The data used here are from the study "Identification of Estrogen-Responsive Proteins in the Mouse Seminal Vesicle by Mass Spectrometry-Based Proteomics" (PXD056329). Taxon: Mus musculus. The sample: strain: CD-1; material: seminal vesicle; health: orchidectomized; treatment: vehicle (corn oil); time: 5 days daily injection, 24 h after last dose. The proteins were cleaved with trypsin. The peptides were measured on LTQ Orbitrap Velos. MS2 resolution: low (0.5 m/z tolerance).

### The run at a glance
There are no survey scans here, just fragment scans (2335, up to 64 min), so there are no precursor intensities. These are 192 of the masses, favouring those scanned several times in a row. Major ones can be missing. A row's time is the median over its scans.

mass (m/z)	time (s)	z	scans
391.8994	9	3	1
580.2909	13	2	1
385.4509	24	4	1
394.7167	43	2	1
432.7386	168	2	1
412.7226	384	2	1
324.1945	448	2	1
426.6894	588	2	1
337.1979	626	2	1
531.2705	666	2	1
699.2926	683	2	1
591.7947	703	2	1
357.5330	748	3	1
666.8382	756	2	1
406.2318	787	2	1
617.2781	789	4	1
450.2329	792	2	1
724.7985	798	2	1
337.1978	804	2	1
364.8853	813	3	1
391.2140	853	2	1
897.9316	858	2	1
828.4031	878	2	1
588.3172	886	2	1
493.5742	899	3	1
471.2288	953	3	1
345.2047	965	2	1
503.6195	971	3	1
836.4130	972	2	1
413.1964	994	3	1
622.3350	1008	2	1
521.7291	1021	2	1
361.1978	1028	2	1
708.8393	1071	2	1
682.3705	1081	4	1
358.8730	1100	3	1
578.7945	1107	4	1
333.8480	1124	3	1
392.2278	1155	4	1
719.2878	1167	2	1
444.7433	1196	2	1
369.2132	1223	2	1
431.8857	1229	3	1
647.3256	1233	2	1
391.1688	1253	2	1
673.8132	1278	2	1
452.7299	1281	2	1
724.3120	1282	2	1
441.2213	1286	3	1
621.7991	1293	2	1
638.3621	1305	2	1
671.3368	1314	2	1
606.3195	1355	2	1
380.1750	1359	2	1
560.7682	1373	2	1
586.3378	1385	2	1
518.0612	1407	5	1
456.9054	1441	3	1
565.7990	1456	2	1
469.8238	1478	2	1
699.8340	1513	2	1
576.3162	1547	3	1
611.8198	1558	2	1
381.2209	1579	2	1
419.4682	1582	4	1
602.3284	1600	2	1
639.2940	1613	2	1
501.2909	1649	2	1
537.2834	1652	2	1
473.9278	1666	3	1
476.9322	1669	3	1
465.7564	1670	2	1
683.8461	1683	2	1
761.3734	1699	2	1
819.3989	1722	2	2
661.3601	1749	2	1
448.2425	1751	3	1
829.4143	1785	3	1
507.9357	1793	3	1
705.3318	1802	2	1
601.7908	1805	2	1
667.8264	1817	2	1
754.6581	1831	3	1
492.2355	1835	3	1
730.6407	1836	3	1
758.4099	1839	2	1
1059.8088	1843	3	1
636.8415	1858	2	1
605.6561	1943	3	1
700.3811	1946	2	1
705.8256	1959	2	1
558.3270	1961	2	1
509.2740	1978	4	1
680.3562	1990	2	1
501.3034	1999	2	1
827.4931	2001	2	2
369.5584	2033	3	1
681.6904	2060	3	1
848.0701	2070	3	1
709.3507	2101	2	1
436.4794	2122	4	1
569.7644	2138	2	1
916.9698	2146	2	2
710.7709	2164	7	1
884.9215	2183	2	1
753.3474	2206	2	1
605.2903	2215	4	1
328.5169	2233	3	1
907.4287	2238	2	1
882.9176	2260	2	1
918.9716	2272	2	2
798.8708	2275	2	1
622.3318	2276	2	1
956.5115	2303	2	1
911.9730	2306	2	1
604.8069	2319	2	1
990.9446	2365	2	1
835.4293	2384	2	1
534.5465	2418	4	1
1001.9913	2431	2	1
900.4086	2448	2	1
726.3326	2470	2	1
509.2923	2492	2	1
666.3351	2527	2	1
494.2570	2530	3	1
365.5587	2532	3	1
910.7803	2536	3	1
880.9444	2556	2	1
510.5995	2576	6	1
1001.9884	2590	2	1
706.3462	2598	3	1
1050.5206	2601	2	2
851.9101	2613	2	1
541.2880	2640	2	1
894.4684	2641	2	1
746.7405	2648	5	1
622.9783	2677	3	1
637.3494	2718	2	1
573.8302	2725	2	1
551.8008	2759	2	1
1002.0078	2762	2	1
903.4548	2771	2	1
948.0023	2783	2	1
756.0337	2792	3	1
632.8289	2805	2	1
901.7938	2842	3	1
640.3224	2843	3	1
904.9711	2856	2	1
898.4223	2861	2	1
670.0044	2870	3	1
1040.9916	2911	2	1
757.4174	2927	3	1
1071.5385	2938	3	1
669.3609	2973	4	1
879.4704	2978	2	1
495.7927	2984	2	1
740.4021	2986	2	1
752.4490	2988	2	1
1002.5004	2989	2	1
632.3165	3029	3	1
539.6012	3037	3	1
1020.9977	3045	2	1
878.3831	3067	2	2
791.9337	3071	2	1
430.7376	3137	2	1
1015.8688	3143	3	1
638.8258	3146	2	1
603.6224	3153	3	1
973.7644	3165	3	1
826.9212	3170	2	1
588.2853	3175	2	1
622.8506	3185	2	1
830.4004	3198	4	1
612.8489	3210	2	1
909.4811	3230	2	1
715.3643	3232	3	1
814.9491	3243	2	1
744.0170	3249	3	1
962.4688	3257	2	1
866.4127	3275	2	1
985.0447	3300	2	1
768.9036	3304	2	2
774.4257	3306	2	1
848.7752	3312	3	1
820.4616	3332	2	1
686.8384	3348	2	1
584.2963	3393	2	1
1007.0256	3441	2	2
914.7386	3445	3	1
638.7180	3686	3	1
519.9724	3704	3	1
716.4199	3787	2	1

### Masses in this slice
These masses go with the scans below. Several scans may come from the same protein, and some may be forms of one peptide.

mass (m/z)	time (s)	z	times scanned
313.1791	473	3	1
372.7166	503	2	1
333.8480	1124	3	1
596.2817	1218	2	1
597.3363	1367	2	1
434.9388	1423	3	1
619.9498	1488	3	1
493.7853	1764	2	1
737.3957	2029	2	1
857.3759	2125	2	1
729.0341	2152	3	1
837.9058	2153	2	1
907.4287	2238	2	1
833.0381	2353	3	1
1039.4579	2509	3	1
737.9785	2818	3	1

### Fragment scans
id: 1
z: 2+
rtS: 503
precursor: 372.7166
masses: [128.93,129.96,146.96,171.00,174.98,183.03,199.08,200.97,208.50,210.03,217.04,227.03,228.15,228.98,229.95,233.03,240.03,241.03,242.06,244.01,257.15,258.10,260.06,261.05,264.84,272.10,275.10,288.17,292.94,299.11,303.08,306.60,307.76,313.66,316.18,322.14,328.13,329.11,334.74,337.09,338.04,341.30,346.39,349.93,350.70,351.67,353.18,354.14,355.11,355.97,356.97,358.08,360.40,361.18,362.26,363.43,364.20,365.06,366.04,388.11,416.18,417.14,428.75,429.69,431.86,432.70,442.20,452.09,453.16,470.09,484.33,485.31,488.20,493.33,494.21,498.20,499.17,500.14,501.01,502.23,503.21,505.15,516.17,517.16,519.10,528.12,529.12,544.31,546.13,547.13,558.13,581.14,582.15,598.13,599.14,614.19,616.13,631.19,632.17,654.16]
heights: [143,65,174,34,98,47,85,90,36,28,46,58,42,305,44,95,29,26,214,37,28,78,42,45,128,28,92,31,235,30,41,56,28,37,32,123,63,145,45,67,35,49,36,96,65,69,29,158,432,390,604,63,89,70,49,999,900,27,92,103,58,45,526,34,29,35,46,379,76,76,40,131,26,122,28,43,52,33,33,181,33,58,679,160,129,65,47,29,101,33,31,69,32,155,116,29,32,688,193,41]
Fragment ions: nothing assigned
Peptide candidates: unknown

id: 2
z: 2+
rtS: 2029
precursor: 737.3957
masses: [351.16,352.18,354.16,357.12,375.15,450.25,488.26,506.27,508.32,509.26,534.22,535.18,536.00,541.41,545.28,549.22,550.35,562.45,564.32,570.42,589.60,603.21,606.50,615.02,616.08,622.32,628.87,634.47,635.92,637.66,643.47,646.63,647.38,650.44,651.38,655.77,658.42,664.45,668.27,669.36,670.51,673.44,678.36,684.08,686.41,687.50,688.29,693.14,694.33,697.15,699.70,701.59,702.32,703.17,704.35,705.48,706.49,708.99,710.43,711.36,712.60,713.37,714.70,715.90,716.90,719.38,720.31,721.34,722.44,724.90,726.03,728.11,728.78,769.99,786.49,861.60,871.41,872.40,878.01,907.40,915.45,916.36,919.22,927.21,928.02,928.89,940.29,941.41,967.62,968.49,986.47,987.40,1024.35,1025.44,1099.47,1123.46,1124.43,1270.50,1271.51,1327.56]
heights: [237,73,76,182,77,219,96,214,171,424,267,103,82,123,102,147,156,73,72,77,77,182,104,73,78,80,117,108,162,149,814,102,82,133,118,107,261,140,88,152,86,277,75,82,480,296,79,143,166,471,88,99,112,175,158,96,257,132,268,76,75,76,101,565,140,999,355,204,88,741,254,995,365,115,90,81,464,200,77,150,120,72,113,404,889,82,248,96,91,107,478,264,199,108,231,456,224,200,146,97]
Fragment ions: 351.16 [y3], 450.25 [y4], 549.22 [y5], 686.41 [y6], 871.41 [y8], 986.47 [y9], 1099.47 [y10], 550.35 [y10^2], 643.47 [y11^2], 375.15 [b3], 488.26 [b4], 603.21 [b5], 1123.46 [b10], 562.45 [b10^2], 1270.50 [b11], 1327.56 [b12], 669.36 [y6-NH3], 968.49 [y9-H2O], 357.12 [b3-H2O], 907.40 [b8-H2O], 728.11 [p-H2O^2], 352.18 [y3 M+1], 670.51 [y6-NH3 M+1], 872.40 [y8 M+1], 987.40 [y9 M+1], 1124.43 [b10 M+1], 1271.51 [b11 M+1]
Peptide candidates:
1. TSWLDGKHVVFGK | 0.99
Protein: Peptidyl-prolyl cis-trans isomerase B (Ppib, P24369)

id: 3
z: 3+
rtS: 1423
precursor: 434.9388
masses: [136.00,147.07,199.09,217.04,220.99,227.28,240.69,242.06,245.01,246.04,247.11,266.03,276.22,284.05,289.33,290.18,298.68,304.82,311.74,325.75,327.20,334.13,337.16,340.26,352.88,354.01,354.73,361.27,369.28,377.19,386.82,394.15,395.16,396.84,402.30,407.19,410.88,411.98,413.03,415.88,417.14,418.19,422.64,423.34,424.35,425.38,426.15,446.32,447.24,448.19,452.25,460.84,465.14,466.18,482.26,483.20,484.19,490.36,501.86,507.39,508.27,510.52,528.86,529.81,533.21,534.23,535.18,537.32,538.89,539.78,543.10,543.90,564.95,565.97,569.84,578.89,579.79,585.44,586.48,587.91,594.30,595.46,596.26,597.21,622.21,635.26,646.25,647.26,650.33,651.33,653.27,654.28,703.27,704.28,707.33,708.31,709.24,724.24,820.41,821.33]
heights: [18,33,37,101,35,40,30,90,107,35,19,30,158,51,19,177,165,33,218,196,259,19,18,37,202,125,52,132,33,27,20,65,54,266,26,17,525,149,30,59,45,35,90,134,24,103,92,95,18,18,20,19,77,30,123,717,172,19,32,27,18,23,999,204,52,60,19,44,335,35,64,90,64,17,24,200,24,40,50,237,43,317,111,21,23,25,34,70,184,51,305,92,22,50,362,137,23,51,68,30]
Fragment ions: 147.07 [y1], 284.05 [y2], 483.20 [y4], 596.26 [y5], 298.68 [y5^2], 653.27 [y6], 327.20 [y6^2], 724.24 [y7], 538.89 [y10^2], 595.46 [y11^2], 482.26 [b4], 290.18 [b5^2], 650.33 [b6], 325.75 [b6^2], 707.33 [b7], 820.41 [b8], 410.88 [b8^2], 446.32 [b9^2], 578.89 [b11^2], 266.03 [y2-H2O], 394.15 [y3-H2O], 199.09 [a2], 484.19 [y4 M+1], 597.21 [y5 M+1], 651.33 [b6 M+1], 654.28 [y6 M+1], 708.31 [b7 M+1]
Peptide candidates:
1. LLRVPAGLAQHK | 0.99
Protein: Decorin (Dcn, P28654)

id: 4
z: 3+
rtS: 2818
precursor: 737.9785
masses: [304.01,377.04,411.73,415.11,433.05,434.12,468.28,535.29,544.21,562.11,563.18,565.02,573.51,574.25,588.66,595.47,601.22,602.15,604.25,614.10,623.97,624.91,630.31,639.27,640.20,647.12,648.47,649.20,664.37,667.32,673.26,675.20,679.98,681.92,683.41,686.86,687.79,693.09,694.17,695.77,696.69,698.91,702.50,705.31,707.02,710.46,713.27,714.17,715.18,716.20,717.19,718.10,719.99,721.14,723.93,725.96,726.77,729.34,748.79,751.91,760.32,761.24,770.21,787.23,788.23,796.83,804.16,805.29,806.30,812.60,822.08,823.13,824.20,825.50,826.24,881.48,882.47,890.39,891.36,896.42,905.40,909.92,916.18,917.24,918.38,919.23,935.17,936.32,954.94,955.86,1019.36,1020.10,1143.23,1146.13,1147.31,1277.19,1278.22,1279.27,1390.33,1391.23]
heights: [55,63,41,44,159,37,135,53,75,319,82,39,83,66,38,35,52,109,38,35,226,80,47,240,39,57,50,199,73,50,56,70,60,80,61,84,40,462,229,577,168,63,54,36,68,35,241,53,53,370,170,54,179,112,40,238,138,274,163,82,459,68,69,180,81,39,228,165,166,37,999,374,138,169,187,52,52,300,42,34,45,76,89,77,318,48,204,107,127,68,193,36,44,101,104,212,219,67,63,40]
Fragment ions: 304.01 [y2], 433.05 [y3], 562.11 [y4], 693.09 [y5], 822.08 [y6], 935.17 [y7], 468.28 [y7^2], 649.20 [y10^2], 713.27 [y11^2], 748.79 [y12^2], 918.38 [y15^2], 377.04 [b3], 602.15 [b5], 716.20 [b6], 787.23 [b7], 916.18 [b8], 573.51 [b10^2], 1277.19 [b11], 639.27 [b11^2], 1390.33 [b12], 695.77 [b12^2], 760.32 [b13^2], 826.24 [b14^2], 890.39 [b15^2], 954.94 [b16^2], 1019.36 [b17^2], 415.11 [y3-H2O], 675.20 [y5-H2O], 804.16 [y6-H2O], 770.21 [b7-NH3], 686.86 [b12-H2O^2], 434.12 [y3 M+1], 563.18 [y4 M+1], 694.17 [y5 M+1], 717.19 [b6 M+1], 788.23 [b7 M+1], 823.13 [y6 M+1], 936.32 [y7 M+1], 1391.23 [b12 M+1]
Peptide candidates:
1. VYNPQNAEDDMIEMEEER | 0.99
Protein: Nucleobindin-2 (Nucb2, P81117)

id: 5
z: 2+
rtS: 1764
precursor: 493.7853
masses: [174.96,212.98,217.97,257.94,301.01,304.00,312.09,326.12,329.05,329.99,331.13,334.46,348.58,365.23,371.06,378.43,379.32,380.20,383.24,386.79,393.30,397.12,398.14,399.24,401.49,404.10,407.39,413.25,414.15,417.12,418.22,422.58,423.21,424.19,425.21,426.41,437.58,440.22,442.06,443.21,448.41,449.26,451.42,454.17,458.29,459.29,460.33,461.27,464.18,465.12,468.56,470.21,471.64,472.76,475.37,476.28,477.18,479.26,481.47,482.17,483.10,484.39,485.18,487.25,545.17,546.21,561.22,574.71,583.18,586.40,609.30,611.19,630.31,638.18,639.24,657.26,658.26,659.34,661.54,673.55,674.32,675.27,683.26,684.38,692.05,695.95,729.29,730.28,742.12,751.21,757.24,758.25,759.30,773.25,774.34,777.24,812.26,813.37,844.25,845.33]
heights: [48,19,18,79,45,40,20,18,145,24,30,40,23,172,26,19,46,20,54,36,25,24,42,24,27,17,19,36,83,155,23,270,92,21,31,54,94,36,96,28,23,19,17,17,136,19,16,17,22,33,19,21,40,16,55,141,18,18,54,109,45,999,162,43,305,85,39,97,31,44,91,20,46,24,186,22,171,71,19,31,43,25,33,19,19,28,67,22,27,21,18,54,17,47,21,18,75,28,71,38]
Fragment ions: 174.96 [y1], 304.00 [y2], 417.12 [y3], 545.17 [y4], 658.26 [y5], 729.29 [y6], 365.23 [y6^2], 844.25 [y7], 422.58 [y7^2], 458.29 [y8^2], 257.94 [b3], 329.05 [b4], 442.06 [b5], 683.26 [b7], 812.26 [b8], 484.39 [p-H2O^2], 418.22 [y3 M+1], 443.21 [b5 M+1], 546.21 [y4 M+1], 659.34 [y5 M+1], 730.28 [y6 M+1], 813.37 [b8 M+1], 845.33 [y7 M+1]
Peptide candidates:
1. AADAIKLER | 0.99
Protein: Transaldolase (Taldo1, Q93092)

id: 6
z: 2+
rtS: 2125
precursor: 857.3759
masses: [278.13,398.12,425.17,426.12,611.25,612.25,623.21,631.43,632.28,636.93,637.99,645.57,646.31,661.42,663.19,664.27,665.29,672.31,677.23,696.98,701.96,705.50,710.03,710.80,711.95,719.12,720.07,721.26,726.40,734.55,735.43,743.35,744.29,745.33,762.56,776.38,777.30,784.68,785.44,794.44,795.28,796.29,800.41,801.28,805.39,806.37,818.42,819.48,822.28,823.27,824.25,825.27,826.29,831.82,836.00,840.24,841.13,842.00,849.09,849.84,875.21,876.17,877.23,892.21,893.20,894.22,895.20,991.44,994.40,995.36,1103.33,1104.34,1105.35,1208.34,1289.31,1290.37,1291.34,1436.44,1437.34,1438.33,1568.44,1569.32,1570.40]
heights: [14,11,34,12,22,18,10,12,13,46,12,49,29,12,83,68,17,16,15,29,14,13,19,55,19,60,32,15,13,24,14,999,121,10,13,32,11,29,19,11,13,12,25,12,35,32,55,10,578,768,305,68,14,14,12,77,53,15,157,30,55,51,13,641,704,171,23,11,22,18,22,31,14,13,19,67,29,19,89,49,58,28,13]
Fragment ions: 425.17 [y3], 611.25 [y4], 822.28 [y6], 994.40 [y8], 800.41 [y13^2], 892.21 [b8], 1103.33 [b10], 805.39 [y6-NH3], 875.21 [b8-NH3], 426.12 [y3 M+1]
Peptide candidates:
1. NDGNYRGDPNWFMK | 0.99
Protein: Transgelin (Tagln, P37804)

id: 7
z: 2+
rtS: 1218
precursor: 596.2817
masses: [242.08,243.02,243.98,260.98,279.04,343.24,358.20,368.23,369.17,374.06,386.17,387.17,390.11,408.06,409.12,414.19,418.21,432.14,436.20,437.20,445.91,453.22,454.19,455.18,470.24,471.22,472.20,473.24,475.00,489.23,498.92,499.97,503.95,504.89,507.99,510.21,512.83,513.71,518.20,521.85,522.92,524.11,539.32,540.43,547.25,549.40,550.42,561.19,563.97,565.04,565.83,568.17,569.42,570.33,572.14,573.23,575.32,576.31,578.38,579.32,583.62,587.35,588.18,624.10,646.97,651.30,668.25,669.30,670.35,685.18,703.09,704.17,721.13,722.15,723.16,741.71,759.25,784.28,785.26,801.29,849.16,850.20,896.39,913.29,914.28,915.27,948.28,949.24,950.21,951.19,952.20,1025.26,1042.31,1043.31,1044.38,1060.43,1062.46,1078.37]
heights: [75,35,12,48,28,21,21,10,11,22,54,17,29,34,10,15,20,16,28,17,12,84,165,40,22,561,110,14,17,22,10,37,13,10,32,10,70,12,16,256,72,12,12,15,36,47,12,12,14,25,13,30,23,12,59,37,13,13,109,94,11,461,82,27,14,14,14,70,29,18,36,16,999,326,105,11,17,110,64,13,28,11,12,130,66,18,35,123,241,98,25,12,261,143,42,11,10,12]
Fragment ions: 279.04 [y2], 408.06 [y3], 624.10 [y5], 721.13 [y6], 849.16 [y7], 950.21 [y8], 242.08 [b2], 343.24 [b3], 471.22 [b4], 568.17 [b5], 669.30 [b6], 784.28 [b7], 913.29 [b8], 1042.31 [b9], 521.85 [b9^2], 260.98 [y2-H2O], 703.09 [y6-H2O], 453.22 [b4-H2O], 454.19 [b4-NH3], 587.35 [p-H2O^2], 409.12 [y3 M+1], 455.18 [b4-NH3 M+1], 472.20 [b4 M+1], 670.35 [b6 M+1], 704.17 [y6-H2O M+1], 722.15 [y6 M+1], 785.26 [b7 M+1], 850.20 [y7 M+1], 914.28 [b8 M+1], 951.19 [y8 M+1], 1043.31 [b9 M+1]
Peptide candidates:
1. LKTQPTDEEM | 0.99
Protein: Acyl-CoA-binding protein (Dbi, P31786)

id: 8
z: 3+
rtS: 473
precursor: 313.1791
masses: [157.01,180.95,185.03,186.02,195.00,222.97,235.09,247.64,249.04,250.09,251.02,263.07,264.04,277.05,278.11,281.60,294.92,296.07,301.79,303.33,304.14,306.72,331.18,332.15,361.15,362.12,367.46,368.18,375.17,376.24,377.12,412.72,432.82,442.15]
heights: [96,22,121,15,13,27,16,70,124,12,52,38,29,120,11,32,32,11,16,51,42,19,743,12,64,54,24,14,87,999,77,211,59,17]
Fragment ions: 331.18 [y2], 281.60 [y5^2], 412.72 [y7^2], 277.05 [b2], 376.24 [b3], 157.01 [y1-H2O], 249.04 [a2], 377.12 [b3 M+1]
Peptide candidates:
1. LYVSSGRR | 0.85
Protein: Hemopexin (Hpx, Q91X72)

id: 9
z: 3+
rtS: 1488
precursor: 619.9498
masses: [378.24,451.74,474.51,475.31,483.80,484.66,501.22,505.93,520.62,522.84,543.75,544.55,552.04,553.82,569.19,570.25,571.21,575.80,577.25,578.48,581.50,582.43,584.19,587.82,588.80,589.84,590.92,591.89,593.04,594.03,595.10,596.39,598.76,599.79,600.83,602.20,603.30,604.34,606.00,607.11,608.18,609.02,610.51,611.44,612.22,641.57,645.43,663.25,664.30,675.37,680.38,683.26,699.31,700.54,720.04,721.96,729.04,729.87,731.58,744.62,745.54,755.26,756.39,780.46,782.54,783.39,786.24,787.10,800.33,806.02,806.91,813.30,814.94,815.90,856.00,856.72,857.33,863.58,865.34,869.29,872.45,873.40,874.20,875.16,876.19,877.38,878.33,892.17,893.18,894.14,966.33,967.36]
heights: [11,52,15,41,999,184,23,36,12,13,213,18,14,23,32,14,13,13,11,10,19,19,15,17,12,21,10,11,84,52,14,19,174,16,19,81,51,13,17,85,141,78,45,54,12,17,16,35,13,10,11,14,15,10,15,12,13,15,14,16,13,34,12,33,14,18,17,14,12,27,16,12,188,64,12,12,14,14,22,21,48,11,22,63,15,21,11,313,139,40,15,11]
Compared with scan 6, the neutral mass is about 144.09 Da heavier. Recurring here: scan 6's b8. Shifted by that mass, divided by the ion's charge: that scan's y3 to 569.19 (y4 here), y4 to 755.26 (y5 here), y13^2 to 872.45 (y14^2 here).
Fragment ions: 569.19 [y4], 755.26 [y5], 869.29 [y6], 483.80 [y7^2], 814.94 [y13^2], 872.45 [y14^2], 892.17 [b8], 570.25 [y4 M+1], 756.39 [y5 M+1], 893.18 [b8 M+1]
Peptide candidates:
1. NDGNYRGDPNWFM[Oxidation]KK | 0.99
Protein: Transgelin (Tagln, P37804)

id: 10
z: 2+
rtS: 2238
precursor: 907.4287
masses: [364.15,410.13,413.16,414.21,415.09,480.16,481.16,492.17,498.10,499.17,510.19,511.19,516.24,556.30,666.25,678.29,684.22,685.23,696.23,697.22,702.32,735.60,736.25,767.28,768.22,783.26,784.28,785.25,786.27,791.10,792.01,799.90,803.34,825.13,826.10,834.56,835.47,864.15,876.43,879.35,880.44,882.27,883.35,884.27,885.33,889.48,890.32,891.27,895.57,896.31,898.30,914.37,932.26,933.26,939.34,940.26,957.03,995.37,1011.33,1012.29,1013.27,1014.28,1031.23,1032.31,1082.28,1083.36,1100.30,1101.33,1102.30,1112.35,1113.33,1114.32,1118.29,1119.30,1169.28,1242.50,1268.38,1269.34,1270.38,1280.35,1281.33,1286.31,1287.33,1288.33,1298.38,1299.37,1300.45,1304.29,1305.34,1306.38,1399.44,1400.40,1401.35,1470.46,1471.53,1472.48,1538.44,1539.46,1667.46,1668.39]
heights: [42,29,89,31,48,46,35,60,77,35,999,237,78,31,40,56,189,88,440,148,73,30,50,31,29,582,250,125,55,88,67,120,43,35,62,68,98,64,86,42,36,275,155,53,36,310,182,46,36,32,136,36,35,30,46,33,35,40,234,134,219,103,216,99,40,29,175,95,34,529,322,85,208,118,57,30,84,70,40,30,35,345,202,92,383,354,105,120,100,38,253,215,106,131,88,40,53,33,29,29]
Fragment ions: 413.16 [y3], 510.19 [y4], 696.23 [y5], 783.26 [y6], 882.27 [y7], 1011.33 [y8], 1112.35 [y9], 1298.38 [y10], 1399.44 [y11], 1470.46 [y12], 799.90 [y13^2], 835.47 [y14^2], 415.09 [b5], 516.24 [b6], 702.32 [b7], 803.34 [b8], 932.26 [b9], 1031.23 [b10], 1118.29 [b11], 1304.29 [b12], 1538.44 [b14], 1667.46 [b15], 492.17 [y4-H2O], 678.29 [y5-H2O], 1280.35 [y10-H2O], 1281.33 [y10-NH3], 498.10 [b6-H2O], 684.22 [b7-H2O], 914.37 [b9-H2O], 1013.27 [b10-H2O], 1100.30 [b11-H2O], 1286.31 [b12-H2O], 898.30 [p-H2O^2], 414.21 [y3 M+1], 511.19 [y4 M+1], 697.22 [y5 M+1], 784.28 [y6 M+1], 883.35 [y7 M+1], 1012.29 [y8 M+1], 1032.31 [b10 M+1], 1113.33 [y9 M+1], 1119.30 [b11 M+1], 1287.33 [b12-H2O M+1], 1299.37 [y10 M+1], 1305.34 [b12 M+1], 1400.40 [y11 M+1], 1471.53 [y12 M+1], 1539.46 [b14 M+1], 1668.39 [b15 M+1]
Peptide candidates:
1. SGAQATWTEVSWPHEK | 0.99
Protein: Hemopexin (Hpx, Q91X72)

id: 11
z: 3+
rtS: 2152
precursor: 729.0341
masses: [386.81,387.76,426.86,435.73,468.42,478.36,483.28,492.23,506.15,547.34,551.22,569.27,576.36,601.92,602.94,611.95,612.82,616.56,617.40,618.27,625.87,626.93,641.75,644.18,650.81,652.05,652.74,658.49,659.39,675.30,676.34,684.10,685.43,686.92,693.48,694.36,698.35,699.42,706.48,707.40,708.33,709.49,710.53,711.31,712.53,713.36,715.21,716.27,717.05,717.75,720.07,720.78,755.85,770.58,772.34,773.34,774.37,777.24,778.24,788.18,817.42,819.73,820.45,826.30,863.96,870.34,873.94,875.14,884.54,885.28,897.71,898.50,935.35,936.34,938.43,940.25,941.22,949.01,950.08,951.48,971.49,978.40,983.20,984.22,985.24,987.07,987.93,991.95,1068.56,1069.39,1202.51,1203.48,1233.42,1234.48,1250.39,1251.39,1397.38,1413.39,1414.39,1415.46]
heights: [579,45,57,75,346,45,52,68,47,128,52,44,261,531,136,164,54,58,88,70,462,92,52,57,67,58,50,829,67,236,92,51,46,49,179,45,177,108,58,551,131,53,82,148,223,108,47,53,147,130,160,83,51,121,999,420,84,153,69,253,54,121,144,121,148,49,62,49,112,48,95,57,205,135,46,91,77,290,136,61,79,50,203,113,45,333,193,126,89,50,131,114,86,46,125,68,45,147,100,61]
Fragment ions: 547.34 [y4], 675.30 [y6], 772.34 [y7], 386.81 [y7^2], 935.35 [y8], 468.42 [y8^2], 1202.51 [y11], 601.92 [y11^2], 658.49 [y12^2], 770.58 [y14^2], 949.01 [y17^2], 870.34 [b7], 435.73 [b7^2], 983.20 [b8], 492.23 [b8^2], 576.36 [b10^2], 1250.39 [b11], 625.87 [b11^2], 1413.39 [b12], 707.40 [b12^2], 755.85 [b13^2], 971.49 [b17^2], 715.21 [b6-H2O], 698.35 [b12-H2O^2], 819.73 [b15^2 or y15^2], 884.54 [y16^2 or b16-H2O^2], 676.34 [y6 M+1], 773.34 [y7 M+1], 936.34 [y8 M+1], 984.22 [b8 M+1], 1203.48 [y11 M+1], 1251.39 [b11 M+1], 1414.39 [b12 M+1]
Peptide candidates:
1. C[Carbamidomethyl]QEEVSHIPAVYPGAFRPK | 0.99
Protein: H-2 class II histocompatibility antigen gamma chain (Cd74, P04441)

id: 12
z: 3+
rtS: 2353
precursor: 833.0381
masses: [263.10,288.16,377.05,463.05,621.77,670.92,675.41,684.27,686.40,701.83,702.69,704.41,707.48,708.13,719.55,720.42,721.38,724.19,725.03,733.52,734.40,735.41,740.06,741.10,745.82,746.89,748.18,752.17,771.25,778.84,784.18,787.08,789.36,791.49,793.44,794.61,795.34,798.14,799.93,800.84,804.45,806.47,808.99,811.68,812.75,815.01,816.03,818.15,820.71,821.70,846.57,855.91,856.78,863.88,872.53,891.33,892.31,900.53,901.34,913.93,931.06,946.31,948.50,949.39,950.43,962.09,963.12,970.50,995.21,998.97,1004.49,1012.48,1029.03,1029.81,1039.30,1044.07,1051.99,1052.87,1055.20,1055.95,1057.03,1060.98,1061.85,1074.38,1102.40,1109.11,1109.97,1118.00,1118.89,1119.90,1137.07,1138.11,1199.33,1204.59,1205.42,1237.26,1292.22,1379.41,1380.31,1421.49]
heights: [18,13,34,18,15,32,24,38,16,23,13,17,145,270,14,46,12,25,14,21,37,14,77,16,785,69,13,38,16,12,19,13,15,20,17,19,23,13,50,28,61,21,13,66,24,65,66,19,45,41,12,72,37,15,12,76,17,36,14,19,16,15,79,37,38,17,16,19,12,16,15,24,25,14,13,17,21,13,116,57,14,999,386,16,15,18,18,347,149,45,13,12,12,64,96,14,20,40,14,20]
Against scan 4, the neutral mass is about 285.18 Da heavier. Shared peaks include scan 4's b3. Moved by the same mass, divided by the ion's charge: scan 4's y11^2 to 855.91 (y13^2 here), y12^2 to 891.33 (y14^2 here), y15^2 to 1060.98 (y17^2 here).
Fragment ions: 1204.59 [y9], 855.91 [y13^2], 891.33 [y14^2], 948.50 [y15^2], 1012.48 [y16^2], 1060.98 [y17^2], 708.13 [y17^3], 1118.00 [y18^2], 745.82 [y18^3], 377.05 [b3], 1051.99 [y17-H2O^2]
Peptide candidates:
1. VYNPQNAEDDM[Oxidation]IEMEEERLR | 0.90
2. VYNPQNAEDDMIEM[Oxidation]EEERLR | 0.05
Protein: Nucleobindin-2 (Nucb2, P81117)

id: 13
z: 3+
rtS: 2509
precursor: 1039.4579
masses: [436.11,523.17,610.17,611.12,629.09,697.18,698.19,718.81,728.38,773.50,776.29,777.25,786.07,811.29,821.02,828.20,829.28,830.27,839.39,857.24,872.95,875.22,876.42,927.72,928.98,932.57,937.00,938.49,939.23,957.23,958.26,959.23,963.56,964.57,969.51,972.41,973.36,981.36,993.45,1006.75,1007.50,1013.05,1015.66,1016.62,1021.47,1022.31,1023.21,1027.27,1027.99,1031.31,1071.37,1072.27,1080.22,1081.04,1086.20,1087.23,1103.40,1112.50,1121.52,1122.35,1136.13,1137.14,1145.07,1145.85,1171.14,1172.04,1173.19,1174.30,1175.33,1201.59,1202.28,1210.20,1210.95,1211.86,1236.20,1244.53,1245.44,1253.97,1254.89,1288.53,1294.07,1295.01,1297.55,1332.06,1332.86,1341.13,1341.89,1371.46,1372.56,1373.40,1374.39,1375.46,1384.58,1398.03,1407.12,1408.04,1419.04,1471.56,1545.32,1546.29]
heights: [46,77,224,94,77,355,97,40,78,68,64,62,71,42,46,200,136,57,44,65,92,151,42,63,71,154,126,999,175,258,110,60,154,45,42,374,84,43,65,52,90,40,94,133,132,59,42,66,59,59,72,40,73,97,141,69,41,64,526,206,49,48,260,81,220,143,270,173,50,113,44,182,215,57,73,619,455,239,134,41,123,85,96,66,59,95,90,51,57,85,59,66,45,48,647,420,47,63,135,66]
Fragment ions: 436.11 [y4], 523.17 [y5], 610.17 [y6], 697.18 [y7], 828.20 [y8], 957.23 [y9], 1086.20 [y10], 1173.19 [y11], 1373.40 [y13], 1545.32 [y15], 1121.52 [y21^2], 1171.14 [y22^2], 1244.53 [y23^2], 1294.07 [y24^2], 1407.12 [y26^2], 938.49 [y26^3], 629.09 [b6], 776.29 [b7], 875.22 [b8], 1031.31 [b9], 1371.46 [b12], 937.00 [b17^2], 972.41 [b18^2], 1145.07 [b21^2], 1210.95 [b22^2], 1253.97 [b23^2], 1297.55 [b24^2], 1341.13 [b25^2], 1384.58 [b26^2], 939.23 [y9-H2O], 1201.59 [b22-H2O^2], 698.19 [y7 M+1], 829.28 [y8 M+1], 958.26 [y9 M+1], 1087.23 [y10 M+1], 1174.30 [y11 M+1], 1374.39 [y13 M+1], 1546.29 [y15 M+1]
Peptide candidates:
1. SSEPEVFVRPQDSIGDEASEEMSSSSSSR | 0.99
Protein: Seminal vesicle secretory protein 4 (Svs4, P18419)

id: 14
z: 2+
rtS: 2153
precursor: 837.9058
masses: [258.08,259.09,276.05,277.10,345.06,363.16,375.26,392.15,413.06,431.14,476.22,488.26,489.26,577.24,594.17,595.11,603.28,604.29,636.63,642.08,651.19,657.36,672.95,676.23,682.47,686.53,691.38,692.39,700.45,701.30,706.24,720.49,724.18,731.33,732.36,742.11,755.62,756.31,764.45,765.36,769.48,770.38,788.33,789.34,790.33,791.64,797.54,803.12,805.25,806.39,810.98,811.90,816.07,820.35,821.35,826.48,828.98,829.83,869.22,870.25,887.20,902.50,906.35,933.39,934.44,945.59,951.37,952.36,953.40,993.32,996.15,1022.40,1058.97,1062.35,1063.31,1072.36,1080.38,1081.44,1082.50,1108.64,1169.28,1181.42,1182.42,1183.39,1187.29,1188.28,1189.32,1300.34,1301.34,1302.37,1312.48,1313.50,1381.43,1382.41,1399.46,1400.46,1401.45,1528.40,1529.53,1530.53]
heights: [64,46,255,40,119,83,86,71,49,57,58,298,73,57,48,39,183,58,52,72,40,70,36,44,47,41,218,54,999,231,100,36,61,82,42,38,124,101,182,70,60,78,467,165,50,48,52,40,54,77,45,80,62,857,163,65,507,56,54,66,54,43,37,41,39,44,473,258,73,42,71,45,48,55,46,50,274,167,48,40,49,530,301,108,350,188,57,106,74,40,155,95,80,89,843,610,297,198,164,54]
Fragment ions: 375.26 [y3], 488.26 [y4], 603.28 [y5], 731.33 [y6], 788.33 [y7], 951.37 [y8], 1080.38 [y9], 1181.42 [y10], 1312.48 [y11], 764.45 [y13^2], 363.16 [b3], 724.18 [b6], 887.20 [b7], 1072.36 [b9], 1187.29 [b10], 1300.34 [b11], 1528.40 [b13], 770.38 [y7-H2O], 933.39 [y8-H2O], 1062.35 [y9-H2O], 345.06 [b3-H2O], 706.24 [b6-H2O], 869.22 [b7-H2O], 870.25 [b7-NH3], 1169.28 [b10-H2O], 276.05 [y2 or b2], 691.38 [y12-H2O^2 or b12-H2O^2], 700.45 [y12^2 or b12^2], 1382.41 [b12-NH3 or y12-NH3], 1399.46 [y12 or b12], 828.98 [p-H2O^2], 489.26 [y4 M+1], 604.29 [y5 M+1], 732.36 [y6 M+1], 789.34 [y7 M+1], 952.36 [y8 M+1], 1081.44 [y9 M+1], 1182.42 [y10 M+1], 1188.28 [b10 M+1], 1301.34 [b11 M+1], 1313.50 [y11 M+1], 1529.53 [b13 M+1]
Peptide candidates:
1. FQSMTEYGKDLVEK | 0.99
Protein: Apolipoprotein A-II (Apoa2, Q6LD55)

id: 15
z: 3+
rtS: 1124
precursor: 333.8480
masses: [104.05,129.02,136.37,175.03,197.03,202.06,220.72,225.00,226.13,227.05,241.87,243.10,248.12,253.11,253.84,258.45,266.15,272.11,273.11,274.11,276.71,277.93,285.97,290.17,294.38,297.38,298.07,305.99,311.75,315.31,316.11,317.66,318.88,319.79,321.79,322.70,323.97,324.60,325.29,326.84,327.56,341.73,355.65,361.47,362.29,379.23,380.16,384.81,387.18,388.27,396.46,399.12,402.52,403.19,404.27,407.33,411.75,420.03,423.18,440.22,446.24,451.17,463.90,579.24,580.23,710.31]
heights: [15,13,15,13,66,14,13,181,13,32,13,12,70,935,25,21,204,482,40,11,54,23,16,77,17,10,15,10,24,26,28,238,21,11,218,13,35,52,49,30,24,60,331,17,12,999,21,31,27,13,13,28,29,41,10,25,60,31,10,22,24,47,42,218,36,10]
Fragment ions: 272.11 [y2], 403.19 [y3], 266.15 [y4^2], 379.23 [y6^2], 253.11 [y6^3], 321.79 [y5-H2O^2], 225.00 [b2-H2O], 579.24 [b5-H2O], 355.65 [b6-H2O^2], 404.27 [y3 M+1], 580.23 [b5-H2O M+1]
Peptide candidates:
1. ELPEKMPR | 0.98
Protein: Decorin (Dcn, P28654)

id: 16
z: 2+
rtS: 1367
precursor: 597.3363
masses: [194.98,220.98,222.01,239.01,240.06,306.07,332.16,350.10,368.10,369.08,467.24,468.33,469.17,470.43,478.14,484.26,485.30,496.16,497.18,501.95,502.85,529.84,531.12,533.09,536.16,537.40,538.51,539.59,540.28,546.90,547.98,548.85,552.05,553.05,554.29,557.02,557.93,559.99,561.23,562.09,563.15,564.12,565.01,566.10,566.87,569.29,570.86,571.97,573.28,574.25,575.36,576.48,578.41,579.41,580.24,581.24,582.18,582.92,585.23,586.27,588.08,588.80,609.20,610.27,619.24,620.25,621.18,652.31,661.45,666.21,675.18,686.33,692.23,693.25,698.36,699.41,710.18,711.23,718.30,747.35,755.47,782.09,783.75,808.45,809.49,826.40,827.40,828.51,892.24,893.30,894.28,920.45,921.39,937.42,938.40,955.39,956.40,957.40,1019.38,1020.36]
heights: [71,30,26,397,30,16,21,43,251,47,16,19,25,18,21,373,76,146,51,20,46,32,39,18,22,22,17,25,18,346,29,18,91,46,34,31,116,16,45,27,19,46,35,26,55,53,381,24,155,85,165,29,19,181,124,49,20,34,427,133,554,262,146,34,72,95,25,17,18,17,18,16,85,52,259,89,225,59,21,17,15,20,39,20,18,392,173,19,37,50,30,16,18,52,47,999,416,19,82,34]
Fragment ions: 484.26 [y4], 585.23 [y5], 698.36 [y6], 826.40 [y7], 955.39 [y8], 546.90 [y9^2], 239.01 [b2], 368.10 [b3], 496.16 [b4], 609.20 [b5], 710.18 [b6], 1019.38 [b9], 808.45 [y7-H2O], 937.42 [y8-H2O], 220.98 [b2-H2O], 692.23 [b6-H2O], 588.08 [p-H2O^2], 485.30 [y4 M+1], 497.18 [b4 M+1], 586.27 [y5 M+1], 610.27 [b5 M+1], 699.41 [y6 M+1], 711.23 [b6 M+1], 827.40 [y7 M+1], 956.40 [y8 M+1], 1020.36 [b9 M+1]
Peptide candidates:
1. THEQLTPLVR | 0.99
Protein: Apolipoprotein A-II (Apoa2, Q6LD55)

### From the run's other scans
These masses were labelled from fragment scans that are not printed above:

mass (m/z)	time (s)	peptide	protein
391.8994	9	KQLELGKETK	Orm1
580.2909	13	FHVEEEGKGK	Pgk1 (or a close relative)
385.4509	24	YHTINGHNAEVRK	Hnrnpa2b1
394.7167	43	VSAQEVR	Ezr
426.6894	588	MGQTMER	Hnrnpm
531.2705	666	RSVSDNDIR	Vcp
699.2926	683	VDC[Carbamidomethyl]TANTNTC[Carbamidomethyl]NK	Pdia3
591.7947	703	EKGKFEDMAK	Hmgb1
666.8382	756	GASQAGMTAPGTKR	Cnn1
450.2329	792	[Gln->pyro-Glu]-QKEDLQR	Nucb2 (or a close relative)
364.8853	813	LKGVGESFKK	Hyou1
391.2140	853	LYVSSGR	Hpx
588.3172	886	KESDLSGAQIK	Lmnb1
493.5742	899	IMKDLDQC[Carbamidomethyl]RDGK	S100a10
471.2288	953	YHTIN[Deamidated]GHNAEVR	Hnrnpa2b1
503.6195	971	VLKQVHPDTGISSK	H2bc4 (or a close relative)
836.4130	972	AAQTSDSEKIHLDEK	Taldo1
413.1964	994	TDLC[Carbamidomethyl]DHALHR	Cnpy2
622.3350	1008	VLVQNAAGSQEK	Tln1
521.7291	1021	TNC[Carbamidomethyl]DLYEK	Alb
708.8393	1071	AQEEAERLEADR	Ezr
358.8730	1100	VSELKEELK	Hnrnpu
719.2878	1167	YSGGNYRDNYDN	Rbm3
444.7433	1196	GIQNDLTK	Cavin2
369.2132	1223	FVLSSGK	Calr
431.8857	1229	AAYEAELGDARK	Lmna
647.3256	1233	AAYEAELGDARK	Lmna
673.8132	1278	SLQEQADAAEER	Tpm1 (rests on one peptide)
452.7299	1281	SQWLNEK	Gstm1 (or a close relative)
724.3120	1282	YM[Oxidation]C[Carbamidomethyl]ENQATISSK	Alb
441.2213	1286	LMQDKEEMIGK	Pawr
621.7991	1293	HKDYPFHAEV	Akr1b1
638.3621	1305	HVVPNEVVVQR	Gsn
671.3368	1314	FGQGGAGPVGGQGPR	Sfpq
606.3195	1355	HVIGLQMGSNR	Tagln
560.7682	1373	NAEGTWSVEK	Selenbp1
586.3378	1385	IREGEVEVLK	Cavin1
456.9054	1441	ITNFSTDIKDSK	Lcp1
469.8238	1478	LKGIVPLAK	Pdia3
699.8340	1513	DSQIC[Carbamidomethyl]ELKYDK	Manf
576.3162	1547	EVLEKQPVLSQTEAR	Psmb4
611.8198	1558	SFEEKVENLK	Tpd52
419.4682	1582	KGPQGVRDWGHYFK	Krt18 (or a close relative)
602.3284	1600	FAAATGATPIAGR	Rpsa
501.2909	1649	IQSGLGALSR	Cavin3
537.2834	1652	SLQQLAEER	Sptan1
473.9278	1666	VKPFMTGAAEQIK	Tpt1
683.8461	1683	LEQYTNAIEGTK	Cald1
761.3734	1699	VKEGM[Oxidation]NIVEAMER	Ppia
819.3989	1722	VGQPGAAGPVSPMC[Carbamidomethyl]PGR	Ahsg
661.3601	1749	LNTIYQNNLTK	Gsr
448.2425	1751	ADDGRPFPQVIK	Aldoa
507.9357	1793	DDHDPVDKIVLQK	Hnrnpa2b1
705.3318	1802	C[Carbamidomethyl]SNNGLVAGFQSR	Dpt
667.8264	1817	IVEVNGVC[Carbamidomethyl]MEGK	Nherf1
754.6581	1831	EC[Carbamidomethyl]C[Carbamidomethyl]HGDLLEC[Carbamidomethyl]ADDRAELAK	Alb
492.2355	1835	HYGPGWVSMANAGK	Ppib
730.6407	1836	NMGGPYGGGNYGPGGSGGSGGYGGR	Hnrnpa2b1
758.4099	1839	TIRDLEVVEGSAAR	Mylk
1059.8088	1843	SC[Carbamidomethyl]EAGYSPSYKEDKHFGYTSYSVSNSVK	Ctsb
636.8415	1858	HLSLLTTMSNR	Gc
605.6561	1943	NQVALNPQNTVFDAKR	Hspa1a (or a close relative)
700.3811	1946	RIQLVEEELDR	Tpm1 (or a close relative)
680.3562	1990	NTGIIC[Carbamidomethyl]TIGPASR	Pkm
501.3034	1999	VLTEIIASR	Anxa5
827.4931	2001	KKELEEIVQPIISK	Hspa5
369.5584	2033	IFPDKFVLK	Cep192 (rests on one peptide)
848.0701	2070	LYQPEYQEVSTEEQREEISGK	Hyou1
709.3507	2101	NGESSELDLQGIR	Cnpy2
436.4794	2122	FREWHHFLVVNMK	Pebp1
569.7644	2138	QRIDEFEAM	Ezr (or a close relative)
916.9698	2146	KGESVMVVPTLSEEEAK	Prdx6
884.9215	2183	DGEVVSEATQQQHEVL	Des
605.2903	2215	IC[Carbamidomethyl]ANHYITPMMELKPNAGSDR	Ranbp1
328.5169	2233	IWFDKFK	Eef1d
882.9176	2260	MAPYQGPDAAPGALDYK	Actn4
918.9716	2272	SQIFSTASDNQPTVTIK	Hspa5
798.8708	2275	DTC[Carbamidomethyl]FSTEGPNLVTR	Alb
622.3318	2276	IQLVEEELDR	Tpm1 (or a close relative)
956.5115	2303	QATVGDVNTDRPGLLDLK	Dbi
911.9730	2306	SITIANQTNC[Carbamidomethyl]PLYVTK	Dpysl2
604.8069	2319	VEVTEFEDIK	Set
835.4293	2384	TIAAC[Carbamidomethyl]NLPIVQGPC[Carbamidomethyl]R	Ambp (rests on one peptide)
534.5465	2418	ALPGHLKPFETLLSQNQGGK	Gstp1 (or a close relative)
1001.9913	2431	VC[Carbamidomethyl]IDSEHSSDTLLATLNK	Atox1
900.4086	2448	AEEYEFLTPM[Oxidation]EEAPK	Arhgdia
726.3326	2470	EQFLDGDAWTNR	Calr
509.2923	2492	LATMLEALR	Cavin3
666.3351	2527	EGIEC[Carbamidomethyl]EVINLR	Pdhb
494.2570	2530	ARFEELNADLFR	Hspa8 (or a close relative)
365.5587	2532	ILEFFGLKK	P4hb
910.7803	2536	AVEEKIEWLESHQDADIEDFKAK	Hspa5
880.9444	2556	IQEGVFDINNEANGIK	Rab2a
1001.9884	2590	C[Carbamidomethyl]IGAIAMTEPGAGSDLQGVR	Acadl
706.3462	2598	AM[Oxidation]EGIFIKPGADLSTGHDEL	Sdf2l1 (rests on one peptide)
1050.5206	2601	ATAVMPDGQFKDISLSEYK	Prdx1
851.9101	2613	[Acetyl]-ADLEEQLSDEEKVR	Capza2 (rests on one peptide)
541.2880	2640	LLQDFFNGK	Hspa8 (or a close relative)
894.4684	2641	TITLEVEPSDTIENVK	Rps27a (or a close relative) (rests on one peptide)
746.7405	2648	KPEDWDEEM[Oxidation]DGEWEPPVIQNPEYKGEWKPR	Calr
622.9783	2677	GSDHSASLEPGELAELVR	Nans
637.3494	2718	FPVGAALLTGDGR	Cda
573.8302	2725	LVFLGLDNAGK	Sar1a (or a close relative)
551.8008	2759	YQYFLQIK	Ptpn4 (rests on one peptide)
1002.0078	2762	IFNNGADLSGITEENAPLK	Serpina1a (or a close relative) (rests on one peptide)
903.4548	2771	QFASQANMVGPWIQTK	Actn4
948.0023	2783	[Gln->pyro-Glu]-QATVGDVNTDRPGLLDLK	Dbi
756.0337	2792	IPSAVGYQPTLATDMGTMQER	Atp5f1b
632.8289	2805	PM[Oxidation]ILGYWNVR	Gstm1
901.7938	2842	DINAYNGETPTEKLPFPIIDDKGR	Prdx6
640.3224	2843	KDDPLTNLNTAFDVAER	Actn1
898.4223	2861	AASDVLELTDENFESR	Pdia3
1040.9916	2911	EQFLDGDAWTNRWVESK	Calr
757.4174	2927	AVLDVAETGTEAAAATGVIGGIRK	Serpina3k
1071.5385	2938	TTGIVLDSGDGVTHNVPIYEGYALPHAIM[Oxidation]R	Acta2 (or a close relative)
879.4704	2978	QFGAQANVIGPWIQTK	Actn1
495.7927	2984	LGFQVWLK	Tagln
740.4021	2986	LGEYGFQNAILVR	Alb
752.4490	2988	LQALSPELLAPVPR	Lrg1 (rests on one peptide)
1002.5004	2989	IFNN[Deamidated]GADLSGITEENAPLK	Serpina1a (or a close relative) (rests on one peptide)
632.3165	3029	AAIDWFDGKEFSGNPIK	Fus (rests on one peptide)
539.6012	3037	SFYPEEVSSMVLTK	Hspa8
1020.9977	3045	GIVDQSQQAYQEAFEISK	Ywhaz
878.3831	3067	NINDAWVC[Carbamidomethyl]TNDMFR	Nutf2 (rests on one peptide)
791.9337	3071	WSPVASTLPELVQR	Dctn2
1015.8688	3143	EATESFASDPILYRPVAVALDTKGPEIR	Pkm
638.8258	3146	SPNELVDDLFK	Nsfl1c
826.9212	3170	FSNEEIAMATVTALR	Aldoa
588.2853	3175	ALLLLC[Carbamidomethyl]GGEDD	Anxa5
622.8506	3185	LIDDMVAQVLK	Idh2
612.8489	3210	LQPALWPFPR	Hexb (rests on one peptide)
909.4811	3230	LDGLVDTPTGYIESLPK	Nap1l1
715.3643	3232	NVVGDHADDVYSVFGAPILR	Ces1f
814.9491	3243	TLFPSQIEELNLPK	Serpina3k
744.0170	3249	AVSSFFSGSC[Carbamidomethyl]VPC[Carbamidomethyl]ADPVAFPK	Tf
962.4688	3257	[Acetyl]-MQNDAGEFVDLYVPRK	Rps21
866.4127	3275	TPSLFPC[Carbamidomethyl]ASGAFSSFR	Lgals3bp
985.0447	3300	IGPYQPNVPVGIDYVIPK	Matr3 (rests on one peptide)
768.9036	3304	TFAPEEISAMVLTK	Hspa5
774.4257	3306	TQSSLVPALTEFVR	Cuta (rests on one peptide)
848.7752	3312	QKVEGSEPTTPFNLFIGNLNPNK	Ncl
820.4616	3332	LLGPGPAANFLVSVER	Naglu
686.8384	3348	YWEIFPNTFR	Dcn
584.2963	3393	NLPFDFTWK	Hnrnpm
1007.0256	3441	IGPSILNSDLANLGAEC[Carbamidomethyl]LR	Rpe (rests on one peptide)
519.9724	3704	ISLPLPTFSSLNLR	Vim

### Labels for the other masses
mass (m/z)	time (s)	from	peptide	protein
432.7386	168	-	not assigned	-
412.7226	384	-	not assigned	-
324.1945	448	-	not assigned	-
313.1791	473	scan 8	LYVSSGRR	Hpx
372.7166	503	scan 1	not assigned	-
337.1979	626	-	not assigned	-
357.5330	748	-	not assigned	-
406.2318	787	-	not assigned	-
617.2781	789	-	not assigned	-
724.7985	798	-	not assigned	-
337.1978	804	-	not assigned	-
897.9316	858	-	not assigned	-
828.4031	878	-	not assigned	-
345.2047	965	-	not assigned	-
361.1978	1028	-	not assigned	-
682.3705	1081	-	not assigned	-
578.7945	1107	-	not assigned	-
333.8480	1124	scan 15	ELPEKMPR	Dcn
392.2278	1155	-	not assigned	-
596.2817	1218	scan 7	LKTQPTDEEM	Dbi
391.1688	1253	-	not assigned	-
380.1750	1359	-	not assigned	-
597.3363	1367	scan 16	THEQLTPLVR	Apoa2
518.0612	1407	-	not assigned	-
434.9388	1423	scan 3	LLRVPAGLAQHK	Dcn
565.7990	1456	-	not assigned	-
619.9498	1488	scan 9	NDGNYRGDPNWFM[Oxidation]KK	Tagln
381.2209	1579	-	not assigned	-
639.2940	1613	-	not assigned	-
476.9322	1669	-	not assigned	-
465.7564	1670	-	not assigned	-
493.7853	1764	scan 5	AADAIKLER	Taldo1
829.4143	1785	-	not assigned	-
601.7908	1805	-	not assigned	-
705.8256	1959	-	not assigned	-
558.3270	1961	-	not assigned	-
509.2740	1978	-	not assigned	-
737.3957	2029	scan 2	TSWLDGKHVVFGK	Ppib
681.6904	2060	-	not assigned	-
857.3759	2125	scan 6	NDGNYRGDPNWFMK	Tagln
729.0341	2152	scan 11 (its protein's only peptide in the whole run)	C[Carbamidomethyl]QEEVSHIPAVYPGAFRPK	Cd74 (rests on one peptide)
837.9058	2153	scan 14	FQSMTEYGKDLVEK	Apoa2
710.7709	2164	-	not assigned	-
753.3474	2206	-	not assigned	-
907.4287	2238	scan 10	SGAQATWTEVSWPHEK	Hpx
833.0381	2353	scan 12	VYNPQNAEDDM[Oxidation]IEMEEERLR (site uncertain)	Nucb2
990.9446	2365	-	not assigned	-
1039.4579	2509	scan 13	SSEPEVFVRPQDSIGDEASEEMSSSSSSR	Svs4
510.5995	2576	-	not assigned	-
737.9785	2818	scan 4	VYNPQNAEDDMIEMEEER	Nucb2
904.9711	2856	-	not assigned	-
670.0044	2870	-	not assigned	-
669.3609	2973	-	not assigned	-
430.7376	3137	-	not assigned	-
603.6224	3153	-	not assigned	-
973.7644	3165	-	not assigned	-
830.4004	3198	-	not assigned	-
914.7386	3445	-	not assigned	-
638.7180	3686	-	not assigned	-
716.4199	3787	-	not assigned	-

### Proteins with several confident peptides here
- Scans 3 and 15: 2 peptides of Decorin (Dcn, P28654). These scans cover residues 138-145 and 276-287 of its 354 residues.
- Scans 4 and 12: 2 peptides of Nucleobindin-2 (Nucb2, P81117). These scans cover residues 277-296 of its 420 residues.
- Scans 6 and 9: 2 peptides of Transgelin (Tagln, P37804). These scans cover residues 141-155 of its 201 residues.
- Scans 8 and 10: 2 peptides of Hemopexin (Hpx, Q91X72). These scans cover residues 370-377 and 385-400 of its 460 residues.
- Scans 14 and 16: 2 peptides of Apolipoprotein A-II (Apoa2, Q6LD55). These scans cover residues 38-51 and 68-77 of its 102 residues.